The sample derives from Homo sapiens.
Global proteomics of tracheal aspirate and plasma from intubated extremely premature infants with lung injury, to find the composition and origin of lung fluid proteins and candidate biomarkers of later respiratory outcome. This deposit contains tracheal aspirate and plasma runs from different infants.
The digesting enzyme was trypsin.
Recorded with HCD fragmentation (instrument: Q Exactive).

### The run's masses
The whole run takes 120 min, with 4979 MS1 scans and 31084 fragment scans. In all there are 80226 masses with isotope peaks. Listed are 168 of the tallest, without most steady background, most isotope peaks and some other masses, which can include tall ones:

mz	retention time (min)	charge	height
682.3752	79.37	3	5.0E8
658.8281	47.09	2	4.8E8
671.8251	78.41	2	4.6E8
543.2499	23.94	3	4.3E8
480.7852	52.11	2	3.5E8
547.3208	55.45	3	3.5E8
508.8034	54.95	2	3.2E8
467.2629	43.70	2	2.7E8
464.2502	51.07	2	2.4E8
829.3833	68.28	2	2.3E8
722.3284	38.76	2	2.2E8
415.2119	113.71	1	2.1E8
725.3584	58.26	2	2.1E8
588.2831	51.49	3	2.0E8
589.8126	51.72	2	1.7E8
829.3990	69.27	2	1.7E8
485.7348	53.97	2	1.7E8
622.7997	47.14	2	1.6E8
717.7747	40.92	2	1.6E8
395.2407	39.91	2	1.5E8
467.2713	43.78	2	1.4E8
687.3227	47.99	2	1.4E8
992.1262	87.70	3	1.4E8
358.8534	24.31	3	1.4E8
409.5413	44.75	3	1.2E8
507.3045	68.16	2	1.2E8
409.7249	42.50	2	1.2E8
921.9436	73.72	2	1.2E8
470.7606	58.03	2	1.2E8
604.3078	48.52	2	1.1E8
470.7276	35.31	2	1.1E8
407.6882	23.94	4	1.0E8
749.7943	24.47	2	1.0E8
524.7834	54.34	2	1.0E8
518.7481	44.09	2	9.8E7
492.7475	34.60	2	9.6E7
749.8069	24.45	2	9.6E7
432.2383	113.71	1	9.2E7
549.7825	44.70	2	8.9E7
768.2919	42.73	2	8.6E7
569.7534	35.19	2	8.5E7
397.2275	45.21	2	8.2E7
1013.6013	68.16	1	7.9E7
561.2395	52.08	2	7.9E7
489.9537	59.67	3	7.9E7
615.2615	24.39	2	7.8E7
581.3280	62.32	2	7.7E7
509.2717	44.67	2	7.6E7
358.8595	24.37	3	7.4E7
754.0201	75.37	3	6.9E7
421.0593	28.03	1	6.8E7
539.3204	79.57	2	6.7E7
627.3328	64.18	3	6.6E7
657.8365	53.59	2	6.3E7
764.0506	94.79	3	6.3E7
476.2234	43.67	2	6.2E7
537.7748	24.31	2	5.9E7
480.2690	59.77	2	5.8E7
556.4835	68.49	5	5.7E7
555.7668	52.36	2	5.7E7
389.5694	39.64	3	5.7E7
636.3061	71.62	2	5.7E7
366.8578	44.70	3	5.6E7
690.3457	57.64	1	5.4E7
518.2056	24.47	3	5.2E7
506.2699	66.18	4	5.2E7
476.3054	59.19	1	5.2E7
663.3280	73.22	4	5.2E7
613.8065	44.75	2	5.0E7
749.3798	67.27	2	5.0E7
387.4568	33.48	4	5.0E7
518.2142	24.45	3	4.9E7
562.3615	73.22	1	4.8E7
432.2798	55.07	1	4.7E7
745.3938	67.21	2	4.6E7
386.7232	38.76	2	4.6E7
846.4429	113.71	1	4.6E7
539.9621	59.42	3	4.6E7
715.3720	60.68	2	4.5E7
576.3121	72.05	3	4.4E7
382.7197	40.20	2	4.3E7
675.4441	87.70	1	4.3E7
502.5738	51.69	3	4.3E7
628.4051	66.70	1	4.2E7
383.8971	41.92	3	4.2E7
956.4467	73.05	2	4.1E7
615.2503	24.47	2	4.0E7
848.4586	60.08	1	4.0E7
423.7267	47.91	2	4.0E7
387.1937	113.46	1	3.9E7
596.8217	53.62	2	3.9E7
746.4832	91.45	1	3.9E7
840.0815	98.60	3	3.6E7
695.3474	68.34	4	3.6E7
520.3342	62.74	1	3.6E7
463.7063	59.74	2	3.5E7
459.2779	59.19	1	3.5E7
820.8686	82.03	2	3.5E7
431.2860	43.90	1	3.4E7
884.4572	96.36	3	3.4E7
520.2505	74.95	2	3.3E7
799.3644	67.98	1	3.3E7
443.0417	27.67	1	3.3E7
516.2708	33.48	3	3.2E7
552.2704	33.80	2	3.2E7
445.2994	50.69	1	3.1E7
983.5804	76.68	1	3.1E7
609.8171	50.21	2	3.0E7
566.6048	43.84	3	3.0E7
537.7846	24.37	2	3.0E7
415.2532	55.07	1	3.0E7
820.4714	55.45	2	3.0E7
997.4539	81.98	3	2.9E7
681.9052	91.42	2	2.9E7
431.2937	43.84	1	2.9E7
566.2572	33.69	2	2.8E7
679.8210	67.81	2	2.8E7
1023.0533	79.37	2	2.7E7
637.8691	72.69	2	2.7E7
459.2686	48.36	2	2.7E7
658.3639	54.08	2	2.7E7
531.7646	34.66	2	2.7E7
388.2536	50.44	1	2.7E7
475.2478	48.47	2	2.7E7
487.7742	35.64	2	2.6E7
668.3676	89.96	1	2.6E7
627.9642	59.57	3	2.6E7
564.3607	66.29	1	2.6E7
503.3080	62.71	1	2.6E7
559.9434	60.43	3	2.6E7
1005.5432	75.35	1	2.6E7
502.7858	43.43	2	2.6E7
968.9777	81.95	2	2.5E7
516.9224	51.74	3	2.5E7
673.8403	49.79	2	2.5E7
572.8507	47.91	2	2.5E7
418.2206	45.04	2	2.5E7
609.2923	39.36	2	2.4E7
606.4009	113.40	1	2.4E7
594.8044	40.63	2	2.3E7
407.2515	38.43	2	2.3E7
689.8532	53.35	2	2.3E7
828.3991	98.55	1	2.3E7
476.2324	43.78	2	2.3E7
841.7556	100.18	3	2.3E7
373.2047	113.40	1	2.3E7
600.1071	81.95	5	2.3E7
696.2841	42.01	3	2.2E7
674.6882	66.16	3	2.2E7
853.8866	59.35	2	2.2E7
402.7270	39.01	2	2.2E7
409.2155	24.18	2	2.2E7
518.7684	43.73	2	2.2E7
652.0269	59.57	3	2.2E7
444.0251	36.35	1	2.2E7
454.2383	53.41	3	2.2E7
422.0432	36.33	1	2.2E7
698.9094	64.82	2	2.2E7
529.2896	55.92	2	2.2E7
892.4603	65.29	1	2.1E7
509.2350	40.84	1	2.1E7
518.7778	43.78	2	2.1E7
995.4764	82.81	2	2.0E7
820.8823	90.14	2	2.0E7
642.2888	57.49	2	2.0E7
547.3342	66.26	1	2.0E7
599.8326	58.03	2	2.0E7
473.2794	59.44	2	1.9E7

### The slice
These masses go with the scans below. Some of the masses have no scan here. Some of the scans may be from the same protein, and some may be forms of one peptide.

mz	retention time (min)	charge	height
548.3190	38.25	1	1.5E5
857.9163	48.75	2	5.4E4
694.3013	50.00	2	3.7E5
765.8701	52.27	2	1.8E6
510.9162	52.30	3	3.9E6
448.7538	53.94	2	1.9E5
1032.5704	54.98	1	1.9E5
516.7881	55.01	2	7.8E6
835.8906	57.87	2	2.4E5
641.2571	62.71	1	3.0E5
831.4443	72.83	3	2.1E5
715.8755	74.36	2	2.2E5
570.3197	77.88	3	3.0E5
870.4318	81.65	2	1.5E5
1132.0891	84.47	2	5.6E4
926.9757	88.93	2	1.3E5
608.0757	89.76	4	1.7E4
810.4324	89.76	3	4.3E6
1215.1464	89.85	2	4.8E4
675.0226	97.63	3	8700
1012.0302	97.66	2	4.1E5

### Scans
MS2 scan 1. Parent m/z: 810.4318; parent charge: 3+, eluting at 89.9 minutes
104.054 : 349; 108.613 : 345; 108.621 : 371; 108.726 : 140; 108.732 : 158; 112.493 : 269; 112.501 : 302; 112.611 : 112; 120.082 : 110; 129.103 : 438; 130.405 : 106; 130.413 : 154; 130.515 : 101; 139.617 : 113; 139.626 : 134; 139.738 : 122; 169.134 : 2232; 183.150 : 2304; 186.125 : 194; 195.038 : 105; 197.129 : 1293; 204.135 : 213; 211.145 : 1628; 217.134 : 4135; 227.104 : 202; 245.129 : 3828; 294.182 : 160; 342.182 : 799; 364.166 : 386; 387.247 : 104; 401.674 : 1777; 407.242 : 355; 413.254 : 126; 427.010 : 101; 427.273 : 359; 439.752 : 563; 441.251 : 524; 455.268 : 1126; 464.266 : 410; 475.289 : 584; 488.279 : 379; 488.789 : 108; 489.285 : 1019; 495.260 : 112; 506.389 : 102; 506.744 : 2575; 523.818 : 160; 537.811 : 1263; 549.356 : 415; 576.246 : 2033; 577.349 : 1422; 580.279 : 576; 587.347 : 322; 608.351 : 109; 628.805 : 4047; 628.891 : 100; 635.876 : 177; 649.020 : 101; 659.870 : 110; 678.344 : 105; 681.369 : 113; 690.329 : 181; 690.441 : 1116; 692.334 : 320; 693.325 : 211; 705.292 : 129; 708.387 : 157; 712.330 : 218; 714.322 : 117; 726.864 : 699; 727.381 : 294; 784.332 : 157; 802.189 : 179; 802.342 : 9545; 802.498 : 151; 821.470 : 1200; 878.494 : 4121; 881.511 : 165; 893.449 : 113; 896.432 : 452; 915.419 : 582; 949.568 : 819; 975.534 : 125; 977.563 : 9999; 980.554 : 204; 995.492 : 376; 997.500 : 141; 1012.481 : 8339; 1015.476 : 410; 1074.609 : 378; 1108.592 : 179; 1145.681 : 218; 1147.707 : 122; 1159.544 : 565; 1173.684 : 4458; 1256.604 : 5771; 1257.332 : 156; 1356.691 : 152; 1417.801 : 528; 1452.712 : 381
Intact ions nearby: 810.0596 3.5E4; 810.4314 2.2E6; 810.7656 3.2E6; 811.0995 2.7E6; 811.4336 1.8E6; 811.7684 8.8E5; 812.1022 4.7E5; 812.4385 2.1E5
Assignments: 977.563: b10 | 802.342: y7 | 1012.481: y9 | 1256.604: y11 | 1173.684: b12 | 217.134: PF-CO internal | 878.494: b9 | 628.805: y11++ | 245.129: PF internal | 506.744: y9++ | 183.150: PI-CO internal | 169.134: VP-CO internal | 576.246: y5 | 401.674: y7++ | 211.145: PI internal | 577.349: b6 | 197.129: VP internal | 537.811: b11++ | 821.470: b8 | 455.268: PFPI internal | 690.441: b7 | 489.285: b10++ | 949.568: a10 | 342.182: PFP internal | 726.864: y13++ | 915.419: y8 | 580.279: y10++ | 1159.544: y10 | 439.752: b9++ | 1417.801: b14 | 441.251: PVPF internal | 129.103: y1-H2O | 549.356: a6 | 464.266: b5 | 364.166: y3 | 1452.712: y13 | 1074.609: b11 | 407.242: b4 | 104.054: immonium M | 587.347: b12++ | 227.104: PE internal | 635.876: b13++ | 294.182: PVP internal | 784.332: y7-H2O | 705.292: y6 | 120.082: immonium F | 678.344: y12++
Candidate peptides:
- AVVHGILMGVPVPFPIPEPDGC[Carbamidomethyl]K (confident, 99%)
Source protein: NPC intracellular cholesterol transporter 2 (NPC2, P61916)

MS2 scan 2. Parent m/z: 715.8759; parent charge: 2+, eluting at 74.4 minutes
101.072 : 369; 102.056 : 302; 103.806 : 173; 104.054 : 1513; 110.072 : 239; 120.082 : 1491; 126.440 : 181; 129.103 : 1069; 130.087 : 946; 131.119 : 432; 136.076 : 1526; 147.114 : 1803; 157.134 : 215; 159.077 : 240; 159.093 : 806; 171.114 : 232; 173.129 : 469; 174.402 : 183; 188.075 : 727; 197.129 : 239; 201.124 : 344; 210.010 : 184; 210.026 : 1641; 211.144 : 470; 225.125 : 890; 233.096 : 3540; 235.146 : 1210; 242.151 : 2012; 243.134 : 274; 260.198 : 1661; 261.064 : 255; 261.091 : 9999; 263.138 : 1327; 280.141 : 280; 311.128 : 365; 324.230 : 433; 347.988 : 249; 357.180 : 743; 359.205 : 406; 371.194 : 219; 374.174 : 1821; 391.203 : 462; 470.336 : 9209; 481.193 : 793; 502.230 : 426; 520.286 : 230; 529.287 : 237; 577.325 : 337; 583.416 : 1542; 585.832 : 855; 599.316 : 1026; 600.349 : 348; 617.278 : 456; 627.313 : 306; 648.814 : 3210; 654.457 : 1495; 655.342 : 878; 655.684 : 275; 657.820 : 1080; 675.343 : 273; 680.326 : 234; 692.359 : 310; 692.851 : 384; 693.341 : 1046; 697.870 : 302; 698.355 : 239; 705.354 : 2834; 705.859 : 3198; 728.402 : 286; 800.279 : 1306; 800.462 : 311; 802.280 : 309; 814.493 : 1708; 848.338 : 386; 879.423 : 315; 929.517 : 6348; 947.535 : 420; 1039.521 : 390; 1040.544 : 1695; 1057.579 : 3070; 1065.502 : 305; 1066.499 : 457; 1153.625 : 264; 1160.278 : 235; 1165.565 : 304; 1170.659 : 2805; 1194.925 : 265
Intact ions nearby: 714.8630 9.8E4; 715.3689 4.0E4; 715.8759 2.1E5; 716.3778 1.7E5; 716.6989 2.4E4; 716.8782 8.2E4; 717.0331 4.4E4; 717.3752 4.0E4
Assignments: 261.091: b2 | 470.336: y4 | 929.517: y8 | 233.096: a2 | 1057.579: y9 | 1170.659: y10 | 242.151: LQ internal | 374.174: b3 | 147.114: y1 | 814.493: y7 | 1040.544: y9-NH3 | 260.198: y2 | 583.416: y5 | 104.054: immonium M | 654.457: y6 | 129.103: y1-H2O | 130.087: y1-NH3 | 225.125: EL-H2O internal | 585.832: y10++ | 357.180: LQD internal | 211.144: LP internal | 324.230: LPL internal | 502.230: b4 | 848.338: b7 | 101.072: immonium Q | 577.325: y10-NH3++ | 102.056: immonium E | 243.134: EL internal | 1153.625: y10-NH3 | 529.287: y9++ | 520.286: y9-H2O++ | 371.194: ELQ internal
Candidate peptides:
- MELQDC[Carbamidomethyl]ALPLLK (confident, 99%)
Source protein: Malate dehydrogenase, cytoplasmic (MDH1, P40925)

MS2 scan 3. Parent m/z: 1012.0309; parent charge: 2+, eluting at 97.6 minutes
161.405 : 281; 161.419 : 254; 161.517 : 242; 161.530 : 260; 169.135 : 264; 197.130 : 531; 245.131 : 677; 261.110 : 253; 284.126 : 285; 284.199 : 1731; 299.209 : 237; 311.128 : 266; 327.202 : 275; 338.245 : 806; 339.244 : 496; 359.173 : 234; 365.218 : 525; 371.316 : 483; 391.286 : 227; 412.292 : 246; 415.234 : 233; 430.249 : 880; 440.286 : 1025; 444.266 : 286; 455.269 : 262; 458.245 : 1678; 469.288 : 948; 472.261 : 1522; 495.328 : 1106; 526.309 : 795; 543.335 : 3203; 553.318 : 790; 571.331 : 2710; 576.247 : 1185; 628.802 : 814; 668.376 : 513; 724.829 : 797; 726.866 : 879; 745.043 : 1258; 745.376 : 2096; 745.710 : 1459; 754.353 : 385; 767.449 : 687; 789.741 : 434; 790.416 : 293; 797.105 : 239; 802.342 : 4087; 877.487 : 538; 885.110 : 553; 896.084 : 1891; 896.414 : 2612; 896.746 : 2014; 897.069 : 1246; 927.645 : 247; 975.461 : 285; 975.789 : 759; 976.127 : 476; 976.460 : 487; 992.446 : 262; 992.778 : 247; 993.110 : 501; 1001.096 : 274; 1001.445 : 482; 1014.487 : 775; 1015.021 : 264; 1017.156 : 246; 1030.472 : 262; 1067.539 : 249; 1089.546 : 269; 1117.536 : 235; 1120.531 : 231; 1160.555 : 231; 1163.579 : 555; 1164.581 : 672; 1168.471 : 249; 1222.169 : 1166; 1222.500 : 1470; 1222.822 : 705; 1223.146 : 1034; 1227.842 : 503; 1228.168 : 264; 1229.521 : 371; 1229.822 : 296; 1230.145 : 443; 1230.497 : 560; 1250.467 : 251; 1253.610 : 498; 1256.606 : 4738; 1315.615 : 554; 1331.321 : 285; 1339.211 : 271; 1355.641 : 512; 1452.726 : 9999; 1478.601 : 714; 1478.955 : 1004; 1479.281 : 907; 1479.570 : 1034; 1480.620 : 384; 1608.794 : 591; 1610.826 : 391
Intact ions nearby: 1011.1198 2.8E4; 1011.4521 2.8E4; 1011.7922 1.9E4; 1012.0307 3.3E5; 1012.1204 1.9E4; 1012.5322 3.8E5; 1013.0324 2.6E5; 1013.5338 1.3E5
Relative to scan 1, this peptide measures about 406.23 Da lighter. Recurring here: scan 1's y5, y7, y11, y11++, y13 and y13++. Moved by the same mass: that scan's b8 to 415.234 (b4 here), b9 to 472.261 (b5 here), b10 to 571.331 (b6 here), b11 to 668.376 (b7 here), b12 to 767.449 (b8 here).
Assignments: 1452.726: y13 | 1256.606: y11 | 802.342: y7 | 543.335: a6 | 571.331: b6 | 284.199: b3 | 472.261: b5 | 576.247: y5 | 726.866: y13++ | 628.802: y11++ | 553.318: b6-H2O | 767.449: b8 | 1608.794: y15 | 668.376: b7 | 444.266: a5 | 455.269: PFPI internal | 415.234: b4
Candidate peptides:
- GILMGVPVPFPIPEPDGC[Carbamidomethyl]K (fairly confident, 85%)
Source protein: NPC intracellular cholesterol transporter 2 (NPC2, P61916)

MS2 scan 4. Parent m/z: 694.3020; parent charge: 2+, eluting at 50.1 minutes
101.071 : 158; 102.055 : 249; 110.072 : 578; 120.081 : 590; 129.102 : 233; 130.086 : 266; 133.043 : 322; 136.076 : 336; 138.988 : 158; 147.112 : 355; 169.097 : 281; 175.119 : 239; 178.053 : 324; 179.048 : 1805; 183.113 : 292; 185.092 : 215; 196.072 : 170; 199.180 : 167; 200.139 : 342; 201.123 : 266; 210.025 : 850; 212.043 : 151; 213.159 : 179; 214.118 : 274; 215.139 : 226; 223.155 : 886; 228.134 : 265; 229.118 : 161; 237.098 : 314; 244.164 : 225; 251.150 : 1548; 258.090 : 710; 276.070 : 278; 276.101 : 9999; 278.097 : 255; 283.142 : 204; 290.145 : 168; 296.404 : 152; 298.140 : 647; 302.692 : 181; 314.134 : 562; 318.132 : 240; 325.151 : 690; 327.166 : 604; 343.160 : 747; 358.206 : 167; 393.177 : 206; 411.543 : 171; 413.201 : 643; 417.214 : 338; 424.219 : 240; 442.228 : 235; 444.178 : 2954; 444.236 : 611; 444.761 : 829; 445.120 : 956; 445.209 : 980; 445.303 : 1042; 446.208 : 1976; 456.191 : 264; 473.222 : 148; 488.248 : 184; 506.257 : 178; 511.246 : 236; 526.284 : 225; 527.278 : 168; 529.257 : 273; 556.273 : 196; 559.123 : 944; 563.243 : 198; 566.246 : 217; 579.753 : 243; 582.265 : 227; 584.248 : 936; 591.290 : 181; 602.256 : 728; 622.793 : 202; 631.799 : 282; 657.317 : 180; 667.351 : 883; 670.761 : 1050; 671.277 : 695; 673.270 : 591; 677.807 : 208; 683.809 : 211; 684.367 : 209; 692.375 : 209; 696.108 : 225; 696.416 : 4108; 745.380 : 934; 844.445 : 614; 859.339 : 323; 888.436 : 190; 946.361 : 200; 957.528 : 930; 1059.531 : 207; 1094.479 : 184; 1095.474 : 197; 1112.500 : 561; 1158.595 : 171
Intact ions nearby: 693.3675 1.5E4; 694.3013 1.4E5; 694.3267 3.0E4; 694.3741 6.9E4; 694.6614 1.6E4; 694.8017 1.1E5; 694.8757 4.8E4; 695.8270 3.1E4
Assignments: 276.101: y2 | 179.048: y1 | 584.248: y5-H2O | 343.160: b3 | 602.256: y5 | 258.090: y2-H2O | 325.151: b3-H2O | 327.166: PTQ internal | 1112.500: b10 | 859.339: y7 | 133.043: immonium C(cam) | 529.257: b5 | 201.123: a2 | 456.191: PC[Carbamidomethyl]PT internal | 102.055: a1 | 424.219: b4-H2O | 511.246: b5-H2O | 442.228: b4 | 946.361: y8 | 1095.474: b10-NH3 | 1094.479: b10-H2O | 229.118: b2 | 101.071: immonium Q
Candidate peptides:
- EVNVSPC[Carbamidomethyl]PTQPC[Carbamidomethyl] (confident, 99%)
Source protein: NPC intracellular cholesterol transporter 2 (NPC2, P61916)

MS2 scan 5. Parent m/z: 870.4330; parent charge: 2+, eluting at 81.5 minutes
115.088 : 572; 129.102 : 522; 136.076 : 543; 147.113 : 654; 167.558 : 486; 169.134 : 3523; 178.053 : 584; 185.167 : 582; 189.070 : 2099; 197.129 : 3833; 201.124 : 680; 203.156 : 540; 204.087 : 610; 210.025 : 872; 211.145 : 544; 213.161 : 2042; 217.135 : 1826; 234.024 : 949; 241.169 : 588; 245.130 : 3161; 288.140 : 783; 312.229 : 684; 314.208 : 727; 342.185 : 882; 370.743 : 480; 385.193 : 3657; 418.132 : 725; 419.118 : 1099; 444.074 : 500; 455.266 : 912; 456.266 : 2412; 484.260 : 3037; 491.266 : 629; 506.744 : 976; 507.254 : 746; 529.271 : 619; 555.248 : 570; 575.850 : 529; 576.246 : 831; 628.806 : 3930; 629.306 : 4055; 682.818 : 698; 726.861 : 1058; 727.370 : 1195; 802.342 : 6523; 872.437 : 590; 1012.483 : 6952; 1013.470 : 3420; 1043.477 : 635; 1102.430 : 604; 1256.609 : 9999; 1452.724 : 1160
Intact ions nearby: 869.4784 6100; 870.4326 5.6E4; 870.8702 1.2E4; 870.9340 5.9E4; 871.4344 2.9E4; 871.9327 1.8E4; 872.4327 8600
Against scan 3, the neutral mass is about 283.20 Da lighter. The peaks in common include scan 3's y5, y7, y11, y11++, y13 and y13++. Moved by the same mass: that scan's b5 to 189.070 (b2 here), b6 to 288.140 (b3 here), b8 to 484.260 (b5 here).
Assignments: 1256.609: y11 | 1012.483: y9 | 802.342: y7 | 629.306: y11++ 13C | 628.806: y11++ | 197.129: VP internal | 385.193: b4 | 169.134: VP-CO internal | 245.130: PF internal | 484.260: b5 | 456.266: a5 | 189.070: b2 | 217.135: PF-CO internal | 1452.724: y13 | 726.861: y13++ | 506.744: y9++ | 455.266: PFPI internal | 342.185: PFP internal | 576.246: y5 | 288.140: b3 | 147.113: y1 | 211.145: PI internal | 129.102: y1-H2O
Candidate peptides:
- MGVPVPFPIPEPDGC[Carbamidomethyl]K (confident, 99%)
Source protein: NPC intracellular cholesterol transporter 2 (NPC2, P61916)

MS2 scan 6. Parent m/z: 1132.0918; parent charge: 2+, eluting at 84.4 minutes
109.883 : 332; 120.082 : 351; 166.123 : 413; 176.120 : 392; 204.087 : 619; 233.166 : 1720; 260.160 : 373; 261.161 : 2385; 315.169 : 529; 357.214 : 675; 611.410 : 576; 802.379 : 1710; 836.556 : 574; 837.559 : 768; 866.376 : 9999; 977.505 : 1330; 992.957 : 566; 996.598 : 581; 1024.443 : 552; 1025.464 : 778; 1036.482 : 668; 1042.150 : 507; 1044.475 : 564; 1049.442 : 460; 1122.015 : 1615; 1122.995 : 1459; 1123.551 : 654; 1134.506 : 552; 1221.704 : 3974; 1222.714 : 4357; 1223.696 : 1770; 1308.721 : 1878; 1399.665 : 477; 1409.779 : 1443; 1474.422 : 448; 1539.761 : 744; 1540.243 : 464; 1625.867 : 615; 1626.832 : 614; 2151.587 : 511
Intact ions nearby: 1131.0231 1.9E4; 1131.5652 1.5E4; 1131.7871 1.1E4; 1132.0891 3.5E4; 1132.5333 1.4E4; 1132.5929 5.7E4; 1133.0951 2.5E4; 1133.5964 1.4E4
Assignments: 1222.714: y11 13C | 1221.704: y11 | 261.161: b2 | 1308.721: y12 | 233.166: a2 | 1409.779: y13 | 1625.867: y15 | 996.598: y9 | 611.410: y6 | 836.556: y8 | 1024.443: b9-H2O | 120.082: immonium F
Candidate peptides:
- FIVDYSETSPQC[Carbamidomethyl]PKPGVILL (fairly confident, 90%)
Source protein: C-C motif chemokine 18 (CCL18, P55774)

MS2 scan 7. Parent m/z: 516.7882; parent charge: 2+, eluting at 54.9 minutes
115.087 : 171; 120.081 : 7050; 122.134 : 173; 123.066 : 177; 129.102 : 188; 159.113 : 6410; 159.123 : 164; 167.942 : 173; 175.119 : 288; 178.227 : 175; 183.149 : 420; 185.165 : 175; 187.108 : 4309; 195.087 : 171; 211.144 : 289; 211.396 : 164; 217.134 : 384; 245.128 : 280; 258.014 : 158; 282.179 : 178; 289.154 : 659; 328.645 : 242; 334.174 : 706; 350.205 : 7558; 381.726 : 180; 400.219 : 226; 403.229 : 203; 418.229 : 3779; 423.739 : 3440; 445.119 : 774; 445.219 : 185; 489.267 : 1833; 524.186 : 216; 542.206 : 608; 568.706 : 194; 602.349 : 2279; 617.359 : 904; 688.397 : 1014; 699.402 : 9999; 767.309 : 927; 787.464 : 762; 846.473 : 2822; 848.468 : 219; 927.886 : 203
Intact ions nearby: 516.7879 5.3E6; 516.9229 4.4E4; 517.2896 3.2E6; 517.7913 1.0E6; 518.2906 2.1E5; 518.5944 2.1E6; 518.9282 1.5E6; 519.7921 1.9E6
Assignments: 699.402: y7 | 350.205: y7++ | 120.081: immonium F | 159.113: a2 | 187.108: b2 | 418.229: y4 | 423.739: y8++ | 846.473: y8 | 602.349: y6 | 489.267: y5 | 334.174: b3 | 183.149: PL-CO internal | 217.134: FP-CO internal | 211.144: PL internal | 245.128: FP internal | 400.219: y4-H2O | 129.102: y1-H2O | 282.179: PLA internal
Candidate peptides:
- SVFPLAPSSK (confident, 99%)
Source protein: Immunoglobulin gamma-1 heavy chain (P0DOX5) (or a close relative)

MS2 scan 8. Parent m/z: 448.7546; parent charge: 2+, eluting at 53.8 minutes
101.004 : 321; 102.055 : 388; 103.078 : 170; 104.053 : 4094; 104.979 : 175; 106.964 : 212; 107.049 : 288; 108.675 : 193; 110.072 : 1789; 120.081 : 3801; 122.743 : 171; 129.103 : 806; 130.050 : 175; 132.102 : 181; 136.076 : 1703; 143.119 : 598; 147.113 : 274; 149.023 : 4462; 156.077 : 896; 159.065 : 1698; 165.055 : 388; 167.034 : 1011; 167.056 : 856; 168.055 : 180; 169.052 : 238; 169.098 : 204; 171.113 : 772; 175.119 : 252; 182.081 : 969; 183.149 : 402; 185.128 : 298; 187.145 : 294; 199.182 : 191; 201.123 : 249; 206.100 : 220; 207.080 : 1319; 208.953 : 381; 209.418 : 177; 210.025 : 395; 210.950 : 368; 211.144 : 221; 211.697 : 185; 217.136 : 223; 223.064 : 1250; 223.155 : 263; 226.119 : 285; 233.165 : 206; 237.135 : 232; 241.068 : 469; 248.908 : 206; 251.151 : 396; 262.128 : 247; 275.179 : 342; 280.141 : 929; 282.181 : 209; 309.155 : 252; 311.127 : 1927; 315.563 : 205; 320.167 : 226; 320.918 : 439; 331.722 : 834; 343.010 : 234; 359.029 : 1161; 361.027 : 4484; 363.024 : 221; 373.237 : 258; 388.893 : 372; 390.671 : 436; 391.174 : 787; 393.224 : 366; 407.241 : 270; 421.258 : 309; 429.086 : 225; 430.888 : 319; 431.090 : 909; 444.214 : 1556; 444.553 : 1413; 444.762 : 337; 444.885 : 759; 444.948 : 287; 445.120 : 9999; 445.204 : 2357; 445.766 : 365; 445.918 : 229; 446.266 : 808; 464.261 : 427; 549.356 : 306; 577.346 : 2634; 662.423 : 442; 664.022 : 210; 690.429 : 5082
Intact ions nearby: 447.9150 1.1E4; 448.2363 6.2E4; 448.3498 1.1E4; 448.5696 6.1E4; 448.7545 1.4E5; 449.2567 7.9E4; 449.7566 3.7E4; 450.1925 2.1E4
Relative to scan 1, this peptide measures about 1532.78 Da lighter. The peaks in common include that scan's b4, b5, b6 and b7.
Assignments: 690.429: b7 | 104.053: immonium M | 577.346: b6 | 110.072: immonium H | 207.080: y2 | 171.113: b2 | 143.119: a2 | 464.261: b5 | 393.224: VVHG internal | 421.258: HGIL internal | 407.241: b4 | 320.167: y3
Candidate peptides:
- AVVHGILMG (fairly confident, 95%)
Source protein: NPC intracellular cholesterol transporter 2 (NPC2, P61916)

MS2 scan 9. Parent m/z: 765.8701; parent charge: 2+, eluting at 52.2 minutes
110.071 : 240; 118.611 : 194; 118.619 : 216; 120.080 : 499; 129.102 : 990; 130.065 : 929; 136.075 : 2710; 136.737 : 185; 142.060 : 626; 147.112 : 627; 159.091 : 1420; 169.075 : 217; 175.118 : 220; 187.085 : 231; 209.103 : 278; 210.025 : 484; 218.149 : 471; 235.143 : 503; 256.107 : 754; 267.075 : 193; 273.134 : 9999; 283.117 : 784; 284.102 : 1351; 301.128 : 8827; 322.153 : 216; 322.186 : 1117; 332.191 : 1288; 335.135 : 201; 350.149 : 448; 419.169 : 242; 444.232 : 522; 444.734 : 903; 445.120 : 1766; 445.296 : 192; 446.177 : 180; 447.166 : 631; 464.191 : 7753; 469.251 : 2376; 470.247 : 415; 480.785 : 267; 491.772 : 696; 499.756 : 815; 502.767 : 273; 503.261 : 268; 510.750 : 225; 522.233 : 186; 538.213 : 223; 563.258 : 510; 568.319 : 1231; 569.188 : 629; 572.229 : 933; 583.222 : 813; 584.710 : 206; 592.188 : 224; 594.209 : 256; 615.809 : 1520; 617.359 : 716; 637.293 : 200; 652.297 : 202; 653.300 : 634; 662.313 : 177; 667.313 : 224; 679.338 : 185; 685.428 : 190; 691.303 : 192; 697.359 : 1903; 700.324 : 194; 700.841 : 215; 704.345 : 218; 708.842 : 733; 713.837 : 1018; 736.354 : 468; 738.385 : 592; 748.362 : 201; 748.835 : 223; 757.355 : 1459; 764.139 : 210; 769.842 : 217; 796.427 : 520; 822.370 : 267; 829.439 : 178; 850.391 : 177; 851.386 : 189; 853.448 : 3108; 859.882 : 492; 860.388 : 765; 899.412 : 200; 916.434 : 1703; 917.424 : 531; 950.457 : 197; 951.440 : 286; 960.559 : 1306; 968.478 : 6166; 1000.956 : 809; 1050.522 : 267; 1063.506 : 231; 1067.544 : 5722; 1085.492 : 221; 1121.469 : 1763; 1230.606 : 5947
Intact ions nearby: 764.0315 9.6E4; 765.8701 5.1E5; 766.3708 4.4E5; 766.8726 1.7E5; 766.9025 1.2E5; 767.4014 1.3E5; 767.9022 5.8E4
Assignments: 273.134: a2 | 301.128: b2 | 464.191: b3 | 968.478: y9 | 1230.606: y11 | 1067.544: y10 | 853.448: y8 | 136.075: immonium Y | 469.251: y4 | 697.359: y6 | 615.809: y11++ | 757.355: p-NH3++ | 159.091: immonium W | 284.102: b2-NH3 | 332.191: y3 | 568.319: y5 | 129.102: y1-H2O | 283.117: b2-H2O | 708.842: y12++ | 447.166: b3-NH3 | 147.112: y1 | 796.427: y7 | 563.258: b4 | 218.149: y2 | 350.149: WY internal | 1050.522: y10-NH3 | 110.071: immonium H | 322.153: WY-CO internal | 950.457: y9-H2O | 446.177: b3-H2O
Candidate peptides:
- NWYVDGVEVHNAK (confident, 99%)
Source protein: Immunoglobulin gamma-1 heavy chain (P0DOX5) (or a close relative)

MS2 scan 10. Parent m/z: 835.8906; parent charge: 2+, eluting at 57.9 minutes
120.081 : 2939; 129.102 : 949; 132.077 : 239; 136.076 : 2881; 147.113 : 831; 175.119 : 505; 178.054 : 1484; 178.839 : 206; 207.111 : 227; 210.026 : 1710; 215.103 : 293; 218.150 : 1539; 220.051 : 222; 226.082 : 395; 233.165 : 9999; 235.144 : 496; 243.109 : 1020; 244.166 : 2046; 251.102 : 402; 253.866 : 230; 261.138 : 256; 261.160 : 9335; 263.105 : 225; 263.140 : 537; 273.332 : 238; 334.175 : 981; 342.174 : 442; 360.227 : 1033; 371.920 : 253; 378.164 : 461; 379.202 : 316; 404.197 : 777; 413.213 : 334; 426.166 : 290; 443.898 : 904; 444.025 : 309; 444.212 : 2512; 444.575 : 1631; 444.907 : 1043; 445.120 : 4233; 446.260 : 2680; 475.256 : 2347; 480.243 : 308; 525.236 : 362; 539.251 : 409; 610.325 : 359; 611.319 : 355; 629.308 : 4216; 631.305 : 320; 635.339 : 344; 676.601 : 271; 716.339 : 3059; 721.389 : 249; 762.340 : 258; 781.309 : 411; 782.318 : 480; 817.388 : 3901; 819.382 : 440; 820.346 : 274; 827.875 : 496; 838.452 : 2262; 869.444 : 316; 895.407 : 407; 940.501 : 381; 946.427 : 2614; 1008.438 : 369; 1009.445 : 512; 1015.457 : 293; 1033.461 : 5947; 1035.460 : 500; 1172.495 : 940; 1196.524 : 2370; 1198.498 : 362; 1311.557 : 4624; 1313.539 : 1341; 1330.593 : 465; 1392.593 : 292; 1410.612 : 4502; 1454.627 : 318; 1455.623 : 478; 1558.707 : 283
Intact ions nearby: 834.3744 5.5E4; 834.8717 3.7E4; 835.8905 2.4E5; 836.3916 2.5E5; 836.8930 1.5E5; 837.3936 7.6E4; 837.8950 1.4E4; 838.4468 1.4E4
Against scan 6, this peptide measures about 592.40 Da lighter. Recurring here: scan 6's b2. Moved by the same mass: scan 6's y9 to 404.197 (y3 here), y11 to 629.308 (y5 here), y13 to 817.388 (y7 here), y15 to 1033.461 (y9 here).
Assignments: 233.165: a2 | 261.160: b2 | 1033.461: y9 | 1311.557: y11 | 1410.612: y12 | 629.308: y5 | 817.388: y7 | 716.339: y6 | 120.081: immonium F | 136.076: immonium Y | 946.427: y8 | 1196.524: y10 | 475.256: b4 | 244.166: y2 | 360.227: b3 | 129.102: y1-H2O | 147.113: y1 | 404.197: y3 | 378.164: VDY internal | 251.102: YS internal | 215.103: VD internal | 1015.457: y9-H2O
Candidate peptides:
- FIVDYSETSPQC[Carbamidomethyl]PK (confident, 99%)
Source protein: C-C motif chemokine 18 (CCL18, P55774)

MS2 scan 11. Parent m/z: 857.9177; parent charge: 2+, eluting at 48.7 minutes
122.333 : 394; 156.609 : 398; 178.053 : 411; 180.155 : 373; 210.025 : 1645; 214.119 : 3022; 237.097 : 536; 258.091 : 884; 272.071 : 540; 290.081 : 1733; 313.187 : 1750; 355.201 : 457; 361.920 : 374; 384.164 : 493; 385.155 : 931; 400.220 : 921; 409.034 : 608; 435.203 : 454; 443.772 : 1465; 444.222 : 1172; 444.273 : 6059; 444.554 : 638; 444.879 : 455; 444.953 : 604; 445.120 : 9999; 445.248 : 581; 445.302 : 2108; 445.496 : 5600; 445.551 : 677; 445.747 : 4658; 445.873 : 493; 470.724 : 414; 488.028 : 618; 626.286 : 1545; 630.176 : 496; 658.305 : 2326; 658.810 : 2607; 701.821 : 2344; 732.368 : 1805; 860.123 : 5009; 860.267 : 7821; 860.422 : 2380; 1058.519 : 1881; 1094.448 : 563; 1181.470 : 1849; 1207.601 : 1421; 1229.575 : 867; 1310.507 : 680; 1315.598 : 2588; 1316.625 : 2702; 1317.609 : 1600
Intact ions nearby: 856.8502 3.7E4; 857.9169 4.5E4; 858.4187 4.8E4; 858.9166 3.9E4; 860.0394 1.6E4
Assignments: 214.119: b2 | 658.810: y11++ 13C | 1315.598: y11 | 860.422: y7 | 701.821: y12++ | 658.305: y11++ | 1058.519: y9 | 732.368: y6 | 313.187: b3 | 400.220: b4
Candidate peptides:
- VNVSPC[Carbamidomethyl]PTQPC[Carbamidomethyl]QLSK (fairly confident, 85%)
Source protein: NPC intracellular cholesterol transporter 2 (NPC2, P61916)

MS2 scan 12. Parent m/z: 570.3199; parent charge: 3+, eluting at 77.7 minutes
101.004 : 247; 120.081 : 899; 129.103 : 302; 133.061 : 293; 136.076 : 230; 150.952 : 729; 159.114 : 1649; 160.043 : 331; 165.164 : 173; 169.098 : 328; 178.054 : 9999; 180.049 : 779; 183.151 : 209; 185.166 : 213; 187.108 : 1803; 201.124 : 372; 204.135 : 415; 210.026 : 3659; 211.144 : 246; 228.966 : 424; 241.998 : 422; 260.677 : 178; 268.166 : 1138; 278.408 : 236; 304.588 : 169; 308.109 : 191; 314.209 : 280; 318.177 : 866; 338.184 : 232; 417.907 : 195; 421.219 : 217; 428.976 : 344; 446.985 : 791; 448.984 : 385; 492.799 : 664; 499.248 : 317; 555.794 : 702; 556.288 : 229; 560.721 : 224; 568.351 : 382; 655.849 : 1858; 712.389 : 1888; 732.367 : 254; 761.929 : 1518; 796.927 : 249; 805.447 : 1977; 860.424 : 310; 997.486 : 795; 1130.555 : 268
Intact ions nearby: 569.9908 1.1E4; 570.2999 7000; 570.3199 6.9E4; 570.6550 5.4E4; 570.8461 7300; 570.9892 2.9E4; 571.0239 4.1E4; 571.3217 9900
Assignments: 805.447: y14++ | 712.389: y12++ | 655.849: y11++ | 187.108: b2 | 159.114: a2 | 761.929: y13++ | 268.166: b3-H2O | 318.177: y3 | 997.486: y8 | 555.794: y9++ | 204.135: y2 | 169.098: b2-H2O | 499.248: y8++ | 860.424: y7 | 129.103: y1-H2O | 314.209: VLT internal | 732.367: y6 | 796.927: y14-NH3++
Candidate peptides:
- VSVLTVLHQDWLNGK (confident, 99%)
Source protein: Immunoglobulin gamma-1 heavy chain (P0DOX5) (or a close relative)

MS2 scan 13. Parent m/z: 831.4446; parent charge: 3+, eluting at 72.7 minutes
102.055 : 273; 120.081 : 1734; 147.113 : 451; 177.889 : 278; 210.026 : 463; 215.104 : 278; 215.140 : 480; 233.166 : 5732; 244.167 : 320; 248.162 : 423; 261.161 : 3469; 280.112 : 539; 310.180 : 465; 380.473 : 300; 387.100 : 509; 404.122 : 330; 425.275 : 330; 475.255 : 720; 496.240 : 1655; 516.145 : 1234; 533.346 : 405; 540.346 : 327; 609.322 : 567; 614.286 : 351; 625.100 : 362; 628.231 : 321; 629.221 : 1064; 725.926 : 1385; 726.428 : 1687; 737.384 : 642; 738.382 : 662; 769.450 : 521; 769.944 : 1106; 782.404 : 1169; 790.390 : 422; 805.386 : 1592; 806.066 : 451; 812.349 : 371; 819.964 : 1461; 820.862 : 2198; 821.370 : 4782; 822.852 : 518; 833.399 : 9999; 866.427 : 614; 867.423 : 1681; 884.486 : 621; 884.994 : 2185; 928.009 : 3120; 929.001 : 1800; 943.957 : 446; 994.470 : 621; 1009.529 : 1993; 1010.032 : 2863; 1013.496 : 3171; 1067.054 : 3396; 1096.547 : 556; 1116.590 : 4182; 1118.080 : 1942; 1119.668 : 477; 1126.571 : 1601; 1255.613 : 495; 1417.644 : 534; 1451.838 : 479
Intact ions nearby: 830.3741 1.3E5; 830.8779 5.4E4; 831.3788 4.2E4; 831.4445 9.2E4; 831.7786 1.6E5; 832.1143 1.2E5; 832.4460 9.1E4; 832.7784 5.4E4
Compared with scan 10, this peptide measures about 821.55 Da heavier. Shared peaks include that scan's b2, b4 and y1.
Assignments: 233.166: a2 | 1116.590: y20++ | 261.161: b2 | 1067.054: y19++ | 928.009: y17++ | 1010.032: y18++ 13C | 1009.529: y18++ | 120.081: immonium F | 726.428: y13++ 13C | 819.964: y15++ | 725.926: y13++ | 475.255: b4 | 884.486: y16++ | 769.450: y14++ | 147.113: y1 | 248.162: y2 | 533.346: y10++ | 102.055: immonium E
Candidate peptides:
- FIVDYSETSPQC[Carbamidomethyl]PKPGVILLTK (confident, 99%)
Source protein: C-C motif chemokine 18 (CCL18, P55774)

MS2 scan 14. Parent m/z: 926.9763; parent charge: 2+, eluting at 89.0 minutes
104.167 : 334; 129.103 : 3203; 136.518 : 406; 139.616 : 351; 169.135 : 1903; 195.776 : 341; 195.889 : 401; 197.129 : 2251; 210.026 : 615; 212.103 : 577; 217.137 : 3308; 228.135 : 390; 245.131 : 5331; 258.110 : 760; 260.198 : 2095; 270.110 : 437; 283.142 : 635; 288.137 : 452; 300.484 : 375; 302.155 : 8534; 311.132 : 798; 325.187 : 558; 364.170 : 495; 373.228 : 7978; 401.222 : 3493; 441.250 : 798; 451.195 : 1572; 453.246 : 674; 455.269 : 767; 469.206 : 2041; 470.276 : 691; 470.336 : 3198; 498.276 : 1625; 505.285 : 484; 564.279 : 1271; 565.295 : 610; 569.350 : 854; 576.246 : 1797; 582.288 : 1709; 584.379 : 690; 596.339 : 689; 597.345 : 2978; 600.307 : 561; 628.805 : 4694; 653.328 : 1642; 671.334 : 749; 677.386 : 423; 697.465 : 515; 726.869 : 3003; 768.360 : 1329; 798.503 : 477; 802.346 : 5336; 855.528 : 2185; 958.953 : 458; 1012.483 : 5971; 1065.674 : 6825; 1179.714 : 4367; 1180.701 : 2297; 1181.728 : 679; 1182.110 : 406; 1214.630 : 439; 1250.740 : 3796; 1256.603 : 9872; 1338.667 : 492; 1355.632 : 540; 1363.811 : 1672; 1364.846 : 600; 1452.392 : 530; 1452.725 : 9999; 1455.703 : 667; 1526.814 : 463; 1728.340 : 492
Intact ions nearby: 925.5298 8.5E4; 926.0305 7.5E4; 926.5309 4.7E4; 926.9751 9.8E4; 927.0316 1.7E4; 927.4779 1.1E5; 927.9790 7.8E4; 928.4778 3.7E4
Compared with scan 5, the neutral mass is about 113.09 Da heavier. Recurring here: that scan's y5, y7, y9, y11, y11++, y13 and y13++. Moved by the same mass: scan 5's b2 to 302.155 (b3 here), b3 to 401.222 (b4 here), b4 to 498.276 (b5 here), b5 to 597.345 (b6 here).
Assignments: 1452.725: y13 | 1256.603: y11 | 302.155: b3 | 373.228: a4 | 1012.483: y9 | 802.346: y7 | 245.131: b2 | 628.805: y11++ | 401.222: b4 | 217.137: a2 | 129.103: y1-H2O | 726.869: y13++ | 597.345: b6 | 197.129: VP internal | 169.135: VP-CO internal | 576.246: y5 | 498.276: b5 | 569.350: a6 | 441.250: PVPF internal | 455.269: PFPI internal | 364.170: y3 | 288.137: MGV internal | 270.110: PDG internal
Candidate peptides:
- LMGVPVPFPIPEPDGC[Carbamidomethyl]K (confident, 99%)
Source protein: NPC intracellular cholesterol transporter 2 (NPC2, P61916)

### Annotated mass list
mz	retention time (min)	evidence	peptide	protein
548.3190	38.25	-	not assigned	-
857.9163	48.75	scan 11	VNVSPC[Carbamidomethyl]PTQPC[Carbamidomethyl]QLSK	NPC2
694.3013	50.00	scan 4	EVNVSPC[Carbamidomethyl]PTQPC[Carbamidomethyl]	NPC2
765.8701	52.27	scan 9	NWYVDGVEVHNAK	Immunoglobulin gamma-1 heavy chain (P0DOX5) (or a close relative)
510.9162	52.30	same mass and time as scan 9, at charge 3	NWYVDGVEVHNAK	Immunoglobulin gamma-1 heavy chain (P0DOX5) (or a close relative)
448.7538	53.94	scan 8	AVVHGILMG	NPC2
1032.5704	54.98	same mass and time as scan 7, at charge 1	SVFPLAPSSK	Immunoglobulin gamma-1 heavy chain (P0DOX5) (or a close relative)
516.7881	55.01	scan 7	SVFPLAPSSK	Immunoglobulin gamma-1 heavy chain (P0DOX5) (or a close relative)
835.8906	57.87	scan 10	FIVDYSETSPQC[Carbamidomethyl]PK	CCL18
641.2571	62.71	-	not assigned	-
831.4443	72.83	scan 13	FIVDYSETSPQC[Carbamidomethyl]PKPGVILLTK	CCL18
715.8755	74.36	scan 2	MELQDC[Carbamidomethyl]ALPLLK	MDH1
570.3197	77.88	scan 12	VSVLTVLHQDWLNGK	Immunoglobulin gamma-1 heavy chain (P0DOX5) (or a close relative)
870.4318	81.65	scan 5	MGVPVPFPIPEPDGC[Carbamidomethyl]K	NPC2
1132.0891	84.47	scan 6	FIVDYSETSPQC[Carbamidomethyl]PKPGVILL	CCL18
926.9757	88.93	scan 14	LMGVPVPFPIPEPDGC[Carbamidomethyl]K	NPC2
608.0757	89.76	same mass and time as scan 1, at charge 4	AVVHGILMGVPVPFPIPEPDGC[Carbamidomethyl]K	NPC2
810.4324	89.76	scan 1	AVVHGILMGVPVPFPIPEPDGC[Carbamidomethyl]K	NPC2
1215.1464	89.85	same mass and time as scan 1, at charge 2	AVVHGILMGVPVPFPIPEPDGC[Carbamidomethyl]K	NPC2
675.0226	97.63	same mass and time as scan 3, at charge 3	GILMGVPVPFPIPEPDGC[Carbamidomethyl]K	NPC2
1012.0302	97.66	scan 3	GILMGVPVPFPIPEPDGC[Carbamidomethyl]K	NPC2

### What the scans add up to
- Scans 1, 3, 4, 5, 8, 11 and 14: 7 peptides of NPC intracellular cholesterol transporter 2 (NPC2, P61916). These scans cover residues 36-51 and 72-94 of its 151 residues.
- Scans 6, 10 and 13: 3 peptides of C-C motif chemokine 18 (CCL18, P55774). These scans cover residues 43-64 of its 89 residues.
- Scans 7, 9 and 12: 3 peptides of Immunoglobulin gamma-1 heavy chain (P0DOX5). These scans cover residues 126-135, 278-290 and 305-319 of its 449 residues. Each could also come from a close relative.